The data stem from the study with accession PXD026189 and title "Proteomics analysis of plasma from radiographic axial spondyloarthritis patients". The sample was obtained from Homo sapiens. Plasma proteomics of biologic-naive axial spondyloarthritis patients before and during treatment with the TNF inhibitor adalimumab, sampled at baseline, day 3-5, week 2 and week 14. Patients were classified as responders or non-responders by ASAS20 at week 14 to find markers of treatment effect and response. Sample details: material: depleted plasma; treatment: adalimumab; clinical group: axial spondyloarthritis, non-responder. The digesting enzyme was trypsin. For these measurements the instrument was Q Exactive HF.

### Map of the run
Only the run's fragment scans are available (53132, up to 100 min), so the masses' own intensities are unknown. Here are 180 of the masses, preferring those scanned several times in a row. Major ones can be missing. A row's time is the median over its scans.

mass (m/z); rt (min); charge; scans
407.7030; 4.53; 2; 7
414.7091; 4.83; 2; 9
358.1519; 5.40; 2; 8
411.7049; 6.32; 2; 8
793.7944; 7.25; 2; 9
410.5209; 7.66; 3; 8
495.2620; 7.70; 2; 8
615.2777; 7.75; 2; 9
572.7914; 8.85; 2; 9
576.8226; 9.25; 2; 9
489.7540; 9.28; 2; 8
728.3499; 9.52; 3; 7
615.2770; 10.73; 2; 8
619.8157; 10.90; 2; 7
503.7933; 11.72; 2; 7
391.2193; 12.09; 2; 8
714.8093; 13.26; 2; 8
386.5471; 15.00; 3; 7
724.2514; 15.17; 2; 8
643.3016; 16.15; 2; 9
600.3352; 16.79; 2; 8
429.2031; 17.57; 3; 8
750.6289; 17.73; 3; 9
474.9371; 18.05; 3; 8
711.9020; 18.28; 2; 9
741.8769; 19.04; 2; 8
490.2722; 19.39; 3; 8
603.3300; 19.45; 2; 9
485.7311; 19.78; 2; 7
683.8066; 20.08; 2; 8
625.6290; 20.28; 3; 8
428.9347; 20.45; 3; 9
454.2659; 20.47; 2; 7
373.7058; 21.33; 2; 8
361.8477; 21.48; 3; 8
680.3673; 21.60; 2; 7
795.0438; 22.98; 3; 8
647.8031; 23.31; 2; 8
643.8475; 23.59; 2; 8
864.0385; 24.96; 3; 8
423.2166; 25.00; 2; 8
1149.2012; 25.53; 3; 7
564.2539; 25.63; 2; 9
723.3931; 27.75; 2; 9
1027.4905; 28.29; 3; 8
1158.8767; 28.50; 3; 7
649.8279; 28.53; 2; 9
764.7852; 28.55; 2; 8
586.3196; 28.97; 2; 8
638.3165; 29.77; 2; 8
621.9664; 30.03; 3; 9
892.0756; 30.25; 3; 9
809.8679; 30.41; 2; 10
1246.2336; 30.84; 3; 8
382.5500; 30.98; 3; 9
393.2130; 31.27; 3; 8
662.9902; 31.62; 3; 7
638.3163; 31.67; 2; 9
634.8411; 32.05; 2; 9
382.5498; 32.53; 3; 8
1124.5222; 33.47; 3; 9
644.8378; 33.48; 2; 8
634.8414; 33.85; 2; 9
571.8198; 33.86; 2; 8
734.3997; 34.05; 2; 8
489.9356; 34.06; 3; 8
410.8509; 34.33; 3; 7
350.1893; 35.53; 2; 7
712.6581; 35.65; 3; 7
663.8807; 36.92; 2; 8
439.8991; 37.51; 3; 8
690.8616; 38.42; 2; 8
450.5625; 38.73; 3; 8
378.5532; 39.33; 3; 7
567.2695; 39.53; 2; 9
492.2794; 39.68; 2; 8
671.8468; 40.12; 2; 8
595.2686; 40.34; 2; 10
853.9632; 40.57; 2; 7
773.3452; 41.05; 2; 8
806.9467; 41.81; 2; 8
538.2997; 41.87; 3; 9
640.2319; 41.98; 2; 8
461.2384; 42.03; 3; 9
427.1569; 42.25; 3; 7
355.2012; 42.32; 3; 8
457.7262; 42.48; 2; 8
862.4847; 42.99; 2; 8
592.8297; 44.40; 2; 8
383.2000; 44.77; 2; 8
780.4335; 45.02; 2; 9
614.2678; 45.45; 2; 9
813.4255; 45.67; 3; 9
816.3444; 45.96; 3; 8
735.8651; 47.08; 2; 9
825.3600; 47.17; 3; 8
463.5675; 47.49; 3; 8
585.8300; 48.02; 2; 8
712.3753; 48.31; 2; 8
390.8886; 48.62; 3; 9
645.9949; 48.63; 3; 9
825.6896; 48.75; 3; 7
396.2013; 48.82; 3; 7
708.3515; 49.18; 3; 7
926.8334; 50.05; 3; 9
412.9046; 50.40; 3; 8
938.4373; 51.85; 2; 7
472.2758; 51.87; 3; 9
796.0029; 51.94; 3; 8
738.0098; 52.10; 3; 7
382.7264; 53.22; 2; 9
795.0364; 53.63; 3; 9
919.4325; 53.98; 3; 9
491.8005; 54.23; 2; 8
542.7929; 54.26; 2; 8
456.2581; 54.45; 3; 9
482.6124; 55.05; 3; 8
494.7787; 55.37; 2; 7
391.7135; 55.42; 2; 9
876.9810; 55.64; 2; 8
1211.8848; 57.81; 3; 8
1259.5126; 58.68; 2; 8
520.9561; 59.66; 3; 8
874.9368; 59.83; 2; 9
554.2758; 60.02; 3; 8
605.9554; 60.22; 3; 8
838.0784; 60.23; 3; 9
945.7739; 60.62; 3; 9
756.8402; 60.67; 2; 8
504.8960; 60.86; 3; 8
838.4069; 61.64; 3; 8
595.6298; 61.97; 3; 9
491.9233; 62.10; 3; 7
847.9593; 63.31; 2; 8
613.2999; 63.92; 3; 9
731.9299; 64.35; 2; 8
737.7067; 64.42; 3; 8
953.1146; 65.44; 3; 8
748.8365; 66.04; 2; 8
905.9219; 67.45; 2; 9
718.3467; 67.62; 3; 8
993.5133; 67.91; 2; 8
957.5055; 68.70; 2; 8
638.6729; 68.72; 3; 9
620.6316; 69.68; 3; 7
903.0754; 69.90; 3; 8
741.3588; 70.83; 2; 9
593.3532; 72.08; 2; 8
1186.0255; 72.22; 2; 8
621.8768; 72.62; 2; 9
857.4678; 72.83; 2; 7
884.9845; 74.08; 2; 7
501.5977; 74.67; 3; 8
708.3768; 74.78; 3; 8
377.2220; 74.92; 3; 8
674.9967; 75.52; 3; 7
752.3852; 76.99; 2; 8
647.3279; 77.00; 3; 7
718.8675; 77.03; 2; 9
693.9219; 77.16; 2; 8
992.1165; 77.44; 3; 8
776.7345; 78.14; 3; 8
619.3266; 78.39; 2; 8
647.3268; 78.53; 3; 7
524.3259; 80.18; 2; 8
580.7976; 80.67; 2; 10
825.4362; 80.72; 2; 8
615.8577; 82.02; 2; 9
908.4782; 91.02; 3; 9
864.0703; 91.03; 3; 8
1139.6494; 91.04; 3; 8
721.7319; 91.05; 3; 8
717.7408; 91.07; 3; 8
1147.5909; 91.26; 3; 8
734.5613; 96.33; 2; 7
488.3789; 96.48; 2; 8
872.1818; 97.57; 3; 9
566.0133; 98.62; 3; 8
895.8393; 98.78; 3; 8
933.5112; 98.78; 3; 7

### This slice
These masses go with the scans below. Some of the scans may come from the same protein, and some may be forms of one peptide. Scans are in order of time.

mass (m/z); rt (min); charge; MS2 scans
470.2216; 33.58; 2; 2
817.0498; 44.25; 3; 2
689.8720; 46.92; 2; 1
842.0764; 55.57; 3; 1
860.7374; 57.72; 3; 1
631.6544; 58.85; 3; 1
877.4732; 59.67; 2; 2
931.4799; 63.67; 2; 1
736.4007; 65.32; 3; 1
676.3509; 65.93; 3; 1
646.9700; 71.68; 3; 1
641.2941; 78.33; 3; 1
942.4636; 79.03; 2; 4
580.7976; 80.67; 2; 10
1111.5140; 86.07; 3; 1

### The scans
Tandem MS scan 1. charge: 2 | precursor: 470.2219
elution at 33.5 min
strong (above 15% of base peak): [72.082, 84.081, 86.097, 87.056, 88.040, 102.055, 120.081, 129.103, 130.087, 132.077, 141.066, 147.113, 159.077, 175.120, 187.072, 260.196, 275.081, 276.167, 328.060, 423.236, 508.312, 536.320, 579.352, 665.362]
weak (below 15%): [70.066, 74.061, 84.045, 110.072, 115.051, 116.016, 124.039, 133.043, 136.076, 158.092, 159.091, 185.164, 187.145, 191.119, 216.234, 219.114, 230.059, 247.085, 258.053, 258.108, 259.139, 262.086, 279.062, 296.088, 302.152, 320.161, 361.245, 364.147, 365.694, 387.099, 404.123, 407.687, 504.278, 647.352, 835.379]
Candidates, best first:
1. NC(+57.02)ELFTR	99%
Protein: Coagulation factor X (F10, P00742)
Fragment annotation:
74.06	Imm-T
84.05	Imm-E-H2O
86.10	Imm-L/I
87.06	a1
102.06	Imm-E
120.08	Imm-F
133.04	Imm-C(cam)
158.09	y1-NH3
175.12	y1
247.09	a2
258.05	b2-NH3
259.14	y2-NH3
275.08	b2
276.17	y2
387.10	b3-NH3
404.12	b3
423.24	y3
536.32	y4
647.35	y5-H2O
665.36	y5

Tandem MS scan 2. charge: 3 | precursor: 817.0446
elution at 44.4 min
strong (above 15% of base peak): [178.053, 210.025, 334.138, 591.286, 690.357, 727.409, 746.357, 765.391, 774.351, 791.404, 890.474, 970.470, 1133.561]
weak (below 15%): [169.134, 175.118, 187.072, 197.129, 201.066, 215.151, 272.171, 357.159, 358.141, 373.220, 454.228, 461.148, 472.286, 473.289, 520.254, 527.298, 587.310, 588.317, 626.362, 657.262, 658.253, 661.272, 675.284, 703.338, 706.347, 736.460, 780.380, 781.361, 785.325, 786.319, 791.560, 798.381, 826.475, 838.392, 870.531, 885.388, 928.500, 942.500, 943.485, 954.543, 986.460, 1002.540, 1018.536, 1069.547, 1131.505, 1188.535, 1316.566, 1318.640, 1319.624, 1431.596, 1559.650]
Candidates, best first:
1. RQEC(+57.02)SIPVC(+57.02)GQ(+0.98)DQVTVAM(+15.99)TPR	98%
Protein: Prothrombin (F2, P00734)
Fragment annotation:
169.13	int. PV-CO
175.12	y1
187.07	int. GQ(+0.98)
197.13	int. PV
272.17	y2
357.16	int. PVC(+57.02)
373.22	y3
520.25	y4
591.29	y5
626.36	y6-CH4SO
661.27	b5
690.36	y6
727.41	y7-CH4SO
746.36	a6
774.35	b6
781.36	y14-NH3++
791.40	y7
826.48	y8-CH4SO
838.39	y15++
890.47	y8
970.47	b8
1018.54	y9
1133.56	y10
1316.57	b11
1319.62	y12
1431.60	b12
1559.65	b13

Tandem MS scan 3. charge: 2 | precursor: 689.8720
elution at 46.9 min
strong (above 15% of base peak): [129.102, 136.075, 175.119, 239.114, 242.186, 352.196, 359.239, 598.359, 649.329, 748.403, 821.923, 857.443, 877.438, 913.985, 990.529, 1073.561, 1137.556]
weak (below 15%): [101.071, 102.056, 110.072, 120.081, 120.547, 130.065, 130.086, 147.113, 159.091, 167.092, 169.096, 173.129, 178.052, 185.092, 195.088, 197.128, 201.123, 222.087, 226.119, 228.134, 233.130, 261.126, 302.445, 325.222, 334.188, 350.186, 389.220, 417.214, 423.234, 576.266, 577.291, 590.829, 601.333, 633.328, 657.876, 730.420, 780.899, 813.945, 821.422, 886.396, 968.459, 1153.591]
Candidates, best first:
1. LKM(+15.99)LEVPYVDR	99%
Protein: Coagulation factor X (F10, P00742)
Fragment annotation:
102.06	Imm-E
136.08	Imm-Y
175.12	y1
242.19	b2
325.22	b3-CH4SO
389.22	b3
601.33	y10-CH4SO++
633.33	y10++
649.33	y5
657.88	precursor-CH4SO++
730.42	b6
748.40	y6
877.44	y7
990.53	b8
1073.56	y9-CH4SO
1137.56	y9

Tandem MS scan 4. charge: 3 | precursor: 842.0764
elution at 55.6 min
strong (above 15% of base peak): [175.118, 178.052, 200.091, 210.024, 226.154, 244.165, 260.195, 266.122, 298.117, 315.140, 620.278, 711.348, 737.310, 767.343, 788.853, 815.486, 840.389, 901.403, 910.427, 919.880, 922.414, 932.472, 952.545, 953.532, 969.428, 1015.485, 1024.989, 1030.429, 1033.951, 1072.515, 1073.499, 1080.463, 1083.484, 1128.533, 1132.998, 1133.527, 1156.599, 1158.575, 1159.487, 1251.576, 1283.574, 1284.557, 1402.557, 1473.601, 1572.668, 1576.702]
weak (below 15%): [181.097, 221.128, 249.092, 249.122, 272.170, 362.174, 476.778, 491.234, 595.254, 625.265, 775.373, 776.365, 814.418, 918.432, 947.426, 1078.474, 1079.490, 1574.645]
Candidates, best first:
1. VGDRNTEQ(+0.98)EEGGEAVHEVEVVIK	55%
2. VGDRN(+0.98)TEQEEGGEAVHEVEVVIK	40%
The doubt is over which residue is modified.
Protein: Coagulation factor X (F10, P00742)
Fragment annotation, assuming the first:
260.20	y2
476.78	y8++
737.31	b14++
815.49	y7
901.40	b8
919.88	b17++
952.55	y8
969.43	b18++
1030.43	b9
1033.95	b19++
1083.48	b20++
1133.00	b21++
1159.49	b10
1402.56	b13
1473.60	b14
1572.67	b15

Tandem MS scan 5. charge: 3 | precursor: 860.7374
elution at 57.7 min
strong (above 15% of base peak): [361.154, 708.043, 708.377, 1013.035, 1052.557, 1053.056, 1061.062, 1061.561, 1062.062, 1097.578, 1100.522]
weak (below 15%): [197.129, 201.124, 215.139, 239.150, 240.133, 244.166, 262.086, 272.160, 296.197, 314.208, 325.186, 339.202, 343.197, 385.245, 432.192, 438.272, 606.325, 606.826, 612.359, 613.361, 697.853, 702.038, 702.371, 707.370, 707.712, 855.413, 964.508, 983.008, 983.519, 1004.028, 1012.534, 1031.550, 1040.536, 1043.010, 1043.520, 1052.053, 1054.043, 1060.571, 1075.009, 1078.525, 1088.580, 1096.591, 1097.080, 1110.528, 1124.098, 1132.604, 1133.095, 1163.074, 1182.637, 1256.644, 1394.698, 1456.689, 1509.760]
Candidates, best first:
1. M(+15.99)NVAPAC(+57.02)LPERDWAESTLM(+15.99)TQK	60%
Protein: Coagulation factor X (F10, P00742), if the peptide is right
Fragment annotation:
262.09	b2
361.15	b3
432.19	b4
1043.01	y18-CH4SO++
1043.52	y18-CH4SO++ isotope
1075.01	y18++
1078.53	y19-CH4SO++
1110.53	y19++

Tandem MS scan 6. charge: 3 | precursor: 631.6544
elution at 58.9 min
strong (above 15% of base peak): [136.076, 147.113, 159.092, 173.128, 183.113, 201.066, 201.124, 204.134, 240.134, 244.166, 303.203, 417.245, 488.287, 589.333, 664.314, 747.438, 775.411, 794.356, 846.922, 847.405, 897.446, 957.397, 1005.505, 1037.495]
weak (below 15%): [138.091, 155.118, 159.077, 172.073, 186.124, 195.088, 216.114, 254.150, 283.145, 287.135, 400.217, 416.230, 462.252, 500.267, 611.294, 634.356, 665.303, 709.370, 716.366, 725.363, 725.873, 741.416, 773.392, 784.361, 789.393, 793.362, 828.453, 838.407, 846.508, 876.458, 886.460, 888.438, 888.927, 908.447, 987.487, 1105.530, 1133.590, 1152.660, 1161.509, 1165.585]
Candidates, best first:
1. VTGW(+31.99)GNLKETWTANVGK	85%
Protein: Prothrombin (F2, P00734)
Fragment annotation:
147.11	y1
159.08	int. TG
159.09	Imm-W
172.07	int. GN
173.13	a2
183.11	b2-H2O
186.12	y2-H2O
201.12	b2
204.13	y2
240.13	b3-H2O
287.14	int. TAN
303.20	y3
400.22	y4-NH3
417.25	y4
488.29	y5
589.33	y6
709.37	y13++
775.41	y7
838.41	y15-NH3++
846.92	y15++
876.46	y8
888.44	y16-H2O++
888.93	y16-NH3++
897.45	y16++
987.49	y9-H2O
1005.51	y9
1133.59	y10

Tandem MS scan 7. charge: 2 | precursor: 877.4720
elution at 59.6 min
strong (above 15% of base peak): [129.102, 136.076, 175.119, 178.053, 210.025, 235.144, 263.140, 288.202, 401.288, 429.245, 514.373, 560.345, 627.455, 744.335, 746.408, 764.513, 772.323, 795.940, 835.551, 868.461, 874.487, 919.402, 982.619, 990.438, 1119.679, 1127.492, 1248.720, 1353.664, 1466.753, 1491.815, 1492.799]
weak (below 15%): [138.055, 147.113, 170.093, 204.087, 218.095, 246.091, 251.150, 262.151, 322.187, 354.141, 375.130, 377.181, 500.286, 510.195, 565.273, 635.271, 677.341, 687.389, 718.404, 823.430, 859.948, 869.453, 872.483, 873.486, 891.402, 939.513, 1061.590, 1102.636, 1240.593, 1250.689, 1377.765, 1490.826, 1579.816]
Candidates, best first:
1. YVGGQ(+0.98)EHFAHLLILR	99%
Protein: Alpha-1-acid glycoprotein 1 (ORM1, P02763)
Fragment annotation:
136.08	Imm-Y
175.12	y1
235.14	a2
251.15	int. HL
263.14	b2
288.20	y2
322.19	int. AHL
377.18	b4
401.29	y3
514.37	y4
560.35	y9++
627.46	y5
635.27	b6
677.34	b12++
744.34	a7
746.41	y13++
764.51	y6
772.32	b7
795.94	y14++
835.55	y7
868.46	precursor-H2O++
891.40	a8
919.40	b8
982.62	y8
990.44	b9
1102.64	y9-NH3
1119.68	y9
1127.49	b10
1240.59	b11
1248.72	y10
1353.66	b12
1377.77	y11
1466.75	b13
1491.82	y13
1579.82	b14

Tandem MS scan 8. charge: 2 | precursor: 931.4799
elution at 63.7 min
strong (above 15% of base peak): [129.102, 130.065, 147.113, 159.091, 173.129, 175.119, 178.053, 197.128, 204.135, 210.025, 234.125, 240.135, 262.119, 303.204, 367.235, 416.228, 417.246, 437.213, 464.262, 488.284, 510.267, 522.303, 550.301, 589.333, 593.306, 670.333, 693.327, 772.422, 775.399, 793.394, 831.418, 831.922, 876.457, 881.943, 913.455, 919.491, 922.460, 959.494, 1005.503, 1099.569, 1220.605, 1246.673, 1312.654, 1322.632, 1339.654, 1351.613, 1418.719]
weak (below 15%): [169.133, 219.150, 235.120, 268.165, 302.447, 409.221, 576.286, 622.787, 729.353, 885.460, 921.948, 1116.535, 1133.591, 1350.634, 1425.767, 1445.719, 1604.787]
Relative to scan 6, this peptide measures about 31.00 Da lighter. Recurring here: that scan's y3, y4, y5, y6, y7, y8, y9 and y10. Moved by the same mass, divided by the ion's charge: scan 6's y15++ to 831.42, y16++ to 881.94.
Candidates, best first:
1. VTGWGN(+0.98)LKETWTANVGK	98%
Protein: Prothrombin (F2, P00734)
Fragment annotation:
129.10	y1-H2O
147.11	y1
159.09	Imm-W
173.13	a2
204.14	y2
240.14	b3-H2O
303.20	y3
417.25	y4
488.28	y5
589.33	y6
729.35	b7
775.40	y7
831.42	y15++
831.92	y15++ isotope
876.46	y8
881.94	y16++
922.46	precursor-H2O++
1005.50	y9
1133.59	y10
1246.67	y11
1418.72	y13
1445.72	b13
1604.79	y14

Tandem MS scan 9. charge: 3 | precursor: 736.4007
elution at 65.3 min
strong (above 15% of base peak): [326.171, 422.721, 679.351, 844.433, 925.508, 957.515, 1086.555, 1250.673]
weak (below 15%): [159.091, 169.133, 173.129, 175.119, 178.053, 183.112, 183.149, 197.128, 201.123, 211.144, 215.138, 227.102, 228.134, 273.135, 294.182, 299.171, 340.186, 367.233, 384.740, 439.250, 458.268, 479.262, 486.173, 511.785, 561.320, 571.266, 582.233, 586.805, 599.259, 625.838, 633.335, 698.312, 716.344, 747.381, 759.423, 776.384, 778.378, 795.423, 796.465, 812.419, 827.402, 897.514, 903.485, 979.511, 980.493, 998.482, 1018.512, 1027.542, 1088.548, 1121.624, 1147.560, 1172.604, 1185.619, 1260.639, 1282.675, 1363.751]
Candidates, best first:
1. LNALREVQ(+0.98)PVELPNC(+57.02)NLVK	99%
Protein: Serum paraoxonase/arylesterase 1 (PON1, P27169)
Fragment annotation:
169.13	int. PV-CO
183.15	int. LP-CO
197.13	int. PV
211.14	int. LP
227.10	int. Q(+0.98)P
228.13	b2
299.17	b3
326.17	int. VQ(+0.98)P
340.19	int. ELP
422.72	y7++
439.25	int. PVEL
479.26	y8++
486.17	int. PNC(+57.02)N
511.79	b9++
561.32	b10++
599.26	int. PNC(+57.02)NL
625.84	b11++
633.34	y5
747.38	y6
796.47	b7
827.40	y7-NH3
844.43	y7
897.51	a8
925.51	b8
957.52	y8
1086.56	y9
1121.62	b10
1185.62	y10
1250.67	b11
1282.68	y11
1363.75	b12

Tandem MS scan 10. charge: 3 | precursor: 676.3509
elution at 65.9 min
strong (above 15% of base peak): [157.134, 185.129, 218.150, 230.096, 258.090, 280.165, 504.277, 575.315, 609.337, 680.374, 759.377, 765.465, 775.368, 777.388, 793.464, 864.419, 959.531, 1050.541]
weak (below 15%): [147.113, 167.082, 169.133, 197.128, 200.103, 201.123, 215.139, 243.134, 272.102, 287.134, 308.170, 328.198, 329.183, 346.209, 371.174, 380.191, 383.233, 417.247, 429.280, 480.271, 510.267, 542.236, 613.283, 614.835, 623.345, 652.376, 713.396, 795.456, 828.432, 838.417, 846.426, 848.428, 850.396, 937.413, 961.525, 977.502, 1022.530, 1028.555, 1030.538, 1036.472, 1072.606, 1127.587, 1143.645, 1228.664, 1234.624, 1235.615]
Candidates, best first:
1. LAVTTHGLPC(+57.02)LAW(+31.99)ASAQAK	85%
Protein: Prothrombin (F2, P00734)
Fragment annotation:
147.11	y1
157.13	a2
185.13	b2
200.10	int. AQ
201.12	y2-NH3
218.15	y2
230.10	int. PC(+57.02)-CO
258.09	int. PC(+57.02)
287.13	int. SAQ
308.17	int. HGL
328.20	y3-H2O
329.18	y3-NH3
346.21	y3
371.17	int. LPC(+57.02)
417.25	y4
504.28	y5
575.32	y6
623.35	b6
652.38	a7
680.37	b7
765.47	a8
775.37	y7-H2O
793.46	b8
864.42	y8
977.50	y9
1050.54	b10

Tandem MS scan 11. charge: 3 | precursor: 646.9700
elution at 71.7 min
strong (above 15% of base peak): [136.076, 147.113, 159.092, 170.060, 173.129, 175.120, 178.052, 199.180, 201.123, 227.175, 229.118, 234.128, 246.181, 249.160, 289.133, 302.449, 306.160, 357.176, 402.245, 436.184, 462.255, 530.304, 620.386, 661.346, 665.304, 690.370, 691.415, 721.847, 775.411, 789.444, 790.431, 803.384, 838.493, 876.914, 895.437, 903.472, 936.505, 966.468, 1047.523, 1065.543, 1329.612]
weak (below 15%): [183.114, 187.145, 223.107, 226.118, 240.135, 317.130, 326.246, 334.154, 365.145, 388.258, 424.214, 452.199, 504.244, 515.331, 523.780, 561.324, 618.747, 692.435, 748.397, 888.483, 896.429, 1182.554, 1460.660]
Candidates, best first:
1. WFYIASAFRN(+0.98)EEYNK	40%
2. WFYIASAFRNEEYN(+0.98)K	35%
The doubt is over which residue is modified.
Protein: Alpha-1-acid glycoprotein 1 (ORM1, P02763) (or a close relative), if the peptide is right
Fragment annotation, assuming the first:
136.08	Imm-Y
147.11	y1
159.09	Imm-W
306.16	a2
334.15	b2
424.21	y3
665.30	y11++
721.85	y12++
803.38	y13++
876.91	y14++
1329.61	y11

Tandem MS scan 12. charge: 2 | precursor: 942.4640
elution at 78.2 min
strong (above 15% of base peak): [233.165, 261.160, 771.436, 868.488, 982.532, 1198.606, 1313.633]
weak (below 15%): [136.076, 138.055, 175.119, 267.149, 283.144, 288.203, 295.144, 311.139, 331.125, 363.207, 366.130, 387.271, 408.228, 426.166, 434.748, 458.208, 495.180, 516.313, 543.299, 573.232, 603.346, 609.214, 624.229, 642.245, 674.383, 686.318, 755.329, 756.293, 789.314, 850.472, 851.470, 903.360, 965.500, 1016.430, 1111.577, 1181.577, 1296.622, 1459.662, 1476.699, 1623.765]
Candidates, best first:
1. IFFYDSENPPASEVLR	99%
Protein: Serum paraoxonase/arylesterase 1 (PON1, P27169)
Fragment annotation:
136.08	Imm-Y
175.12	y1
233.17	a2
261.16	b2
267.15	int. FF-CO
283.14	int. FY-CO
288.20	y2
295.14	int. FF
311.14	int. FY
331.13	int. SEN
366.13	int. YDS
387.27	y3
408.23	b3
426.17	int. FYD
434.75	y8++
458.21	int. FFY
516.31	y4
573.23	int. FFYD
603.35	y5
674.38	y6
686.32	b5
771.44	y7
850.47	y8-H2O
851.47	y8-NH3
868.49	y8
965.50	y9-NH3
982.53	y9
1016.43	b8
1111.58	y10
1181.58	y11-NH3
1198.61	y11
1313.63	y12
1459.66	y13-NH3
1476.70	y13
1623.77	y14

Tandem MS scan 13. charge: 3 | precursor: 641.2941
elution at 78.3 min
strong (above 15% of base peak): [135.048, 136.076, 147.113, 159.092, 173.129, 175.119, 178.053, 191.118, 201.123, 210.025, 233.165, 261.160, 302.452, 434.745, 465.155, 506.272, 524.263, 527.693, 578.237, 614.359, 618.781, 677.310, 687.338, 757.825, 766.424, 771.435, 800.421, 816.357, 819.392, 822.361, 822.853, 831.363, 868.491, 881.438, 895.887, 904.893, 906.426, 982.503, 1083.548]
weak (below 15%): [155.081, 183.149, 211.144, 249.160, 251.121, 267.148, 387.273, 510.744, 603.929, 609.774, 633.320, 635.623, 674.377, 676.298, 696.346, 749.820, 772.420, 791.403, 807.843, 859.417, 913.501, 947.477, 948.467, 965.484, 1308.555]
Relative to scan 12, the neutral mass is about 37.95 Da heavier. The peaks in common include scan 12's b2, y1, y3, y6, y7, y8 and y8++.
Candidates, best first:
1. IFFYDSENPPASEVLR plus a calcium ion in place of two protons (+37.947 Da), site not determined	90%
Protein: Serum paraoxonase/arylesterase 1 (PON1, P27169)
Fragment annotation:
136.08	Imm-Y
175.12	y1
233.17	a2
261.16	b2
387.27	y3
434.75	y8++
609.77	y11-H2O++
618.78	y11++
635.62	precursor-NH3+++
674.38	y6
676.30	y12++
757.83	y13++
771.44	y7
822.36	y14-H2O++
822.85	y14-NH3++
831.36	y14++
868.49	y8
895.89	y15-H2O++
904.89	y15++

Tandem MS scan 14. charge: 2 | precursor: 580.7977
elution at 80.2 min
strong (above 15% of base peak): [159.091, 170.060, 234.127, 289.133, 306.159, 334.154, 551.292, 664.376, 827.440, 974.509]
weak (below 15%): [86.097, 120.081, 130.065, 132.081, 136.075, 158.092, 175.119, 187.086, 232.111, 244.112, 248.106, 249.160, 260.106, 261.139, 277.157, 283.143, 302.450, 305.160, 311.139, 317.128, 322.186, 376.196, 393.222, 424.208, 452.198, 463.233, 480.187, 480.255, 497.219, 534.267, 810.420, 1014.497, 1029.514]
Candidates, best first:
1. WFYIASAFR	99%
Protein: Alpha-1-acid glycoprotein 1 (ORM1, P02763) (or a close relative)
Fragment annotation:
86.10	Imm-L/I
120.08	Imm-F
136.08	Imm-Y
158.09	y1-NH3
159.09	Imm-W
175.12	y1
283.14	int. FY-CO
305.16	y2-NH3
306.16	a2
311.14	int. FY
322.19	y2
334.15	b2
376.20	y3-NH3
393.22	y3
463.23	y4-NH3
480.26	y4
497.22	b3
534.27	y5-NH3
551.29	y5
664.38	y6
810.42	y7-NH3
827.44	y7
974.51	y8

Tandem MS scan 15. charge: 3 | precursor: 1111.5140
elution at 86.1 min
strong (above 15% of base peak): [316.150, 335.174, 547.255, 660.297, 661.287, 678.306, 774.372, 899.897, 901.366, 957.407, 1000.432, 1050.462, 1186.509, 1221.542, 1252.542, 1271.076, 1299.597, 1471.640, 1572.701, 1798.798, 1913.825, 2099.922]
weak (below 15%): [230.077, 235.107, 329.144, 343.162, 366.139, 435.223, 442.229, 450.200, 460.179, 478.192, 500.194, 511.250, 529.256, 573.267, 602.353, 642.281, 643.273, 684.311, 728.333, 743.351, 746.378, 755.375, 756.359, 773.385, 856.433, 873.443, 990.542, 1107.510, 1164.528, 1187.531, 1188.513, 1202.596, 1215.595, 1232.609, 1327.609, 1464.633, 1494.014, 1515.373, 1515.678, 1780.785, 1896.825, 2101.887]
Candidates, best first:
1. SLDFNTLVDNISVDPETGDLWVGC(+57.02)HPN(+0.98)GMK as its M+1 isotope	90%
Protein: Serum paraoxonase/arylesterase 1 (PON1, P27169)
Fragment annotation:
230.08	int. DN
316.15	b3
329.14	int. VDN
335.17	y3
343.16	int. DNI
442.23	int. LVDN
450.20	y4
478.19	int. DFNT
500.19	int. PETGD
547.26	y5
660.30	b6-H2O
661.29	b6-NH3
678.31	b6
684.31	y6
773.39	b7-H2O
774.37	b7-NH3
873.44	b8-NH3
899.90	y16++
901.37	y8
957.41	y17++
1000.43	y9
1050.46	y19++
1186.51	y10
1215.60	b11-NH3
1221.54	y22++
1232.61	b11
1271.08	y23++
1299.60	y11
1327.61	y24++
1471.64	y13
1572.70	y14
1780.79	y16-H2O
1798.80	y16
1913.83	y17
2099.92	y19

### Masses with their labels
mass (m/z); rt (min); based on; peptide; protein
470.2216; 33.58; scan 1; NC(+57.02)ELFTR; F10
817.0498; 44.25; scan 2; RQEC(+57.02)SIPVC(+57.02)GQ(+0.98)DQVTVAM(+15.99)TPR; F2
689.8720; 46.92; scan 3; LKM(+15.99)LEVPYVDR; F10
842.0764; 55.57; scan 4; VGDRNTEQ(+0.98)EEGGEAVHEVEVVIK (site uncertain); F10
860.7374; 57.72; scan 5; M(+15.99)NVAPAC(+57.02)LPERDWAESTLM(+15.99)TQK (uncertain); F10, if the peptide is right
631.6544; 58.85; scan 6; VTGW(+31.99)GNLKETWTANVGK; F2
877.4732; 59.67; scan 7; YVGGQ(+0.98)EHFAHLLILR; ORM1
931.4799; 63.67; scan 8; VTGWGN(+0.98)LKETWTANVGK; F2
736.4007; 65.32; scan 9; LNALREVQ(+0.98)PVELPNC(+57.02)NLVK; PON1
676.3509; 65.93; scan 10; LAVTTHGLPC(+57.02)LAW(+31.99)ASAQAK; F2
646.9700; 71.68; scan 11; WFYIASAFRN(+0.98)EEYNK (only a guess); ORM1 (or a close relative), if the peptide is right
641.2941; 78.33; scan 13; IFFYDSENPPASEVLR plus a calcium ion in place of two protons (+37.947 Da), site not determined; PON1
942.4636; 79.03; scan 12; IFFYDSENPPASEVLR; PON1
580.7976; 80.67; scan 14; WFYIASAFR; ORM1 (or a close relative)
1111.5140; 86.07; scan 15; SLDFNTLVDNISVDPETGDLWVGC(+57.02)HPN(+0.98)GMK as its M+1 isotope; PON1

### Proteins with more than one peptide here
- Scans 1, 3 and 4: 3 peptides of Coagulation factor X (F10, P00742). These scans cover residues 120-126, 288-310 and 377-387 of its 488 residues. Scan 5 may belong here too.
- Scans 2, 6, 8 and 10: 3 peptides of Prothrombin (F2, P00734). These scans cover residues 178-198, 225-243 and 501-517 of its 622 residues.
- Scans 7 and 14: 2 peptides of Alpha-1-acid glycoprotein 1 (ORM1, P02763). These scans cover residues 43-51 and 109-123 of its 201 residues. 1 of the peptides could also come from a close relative. Scan 11 may belong here too.
- Scans 9, 12, 13 and 15: 3 peptides of Serum paraoxonase/arylesterase 1 (PON1, P27169). These scans cover residues 28-46 and 261-306 of its 355 residues.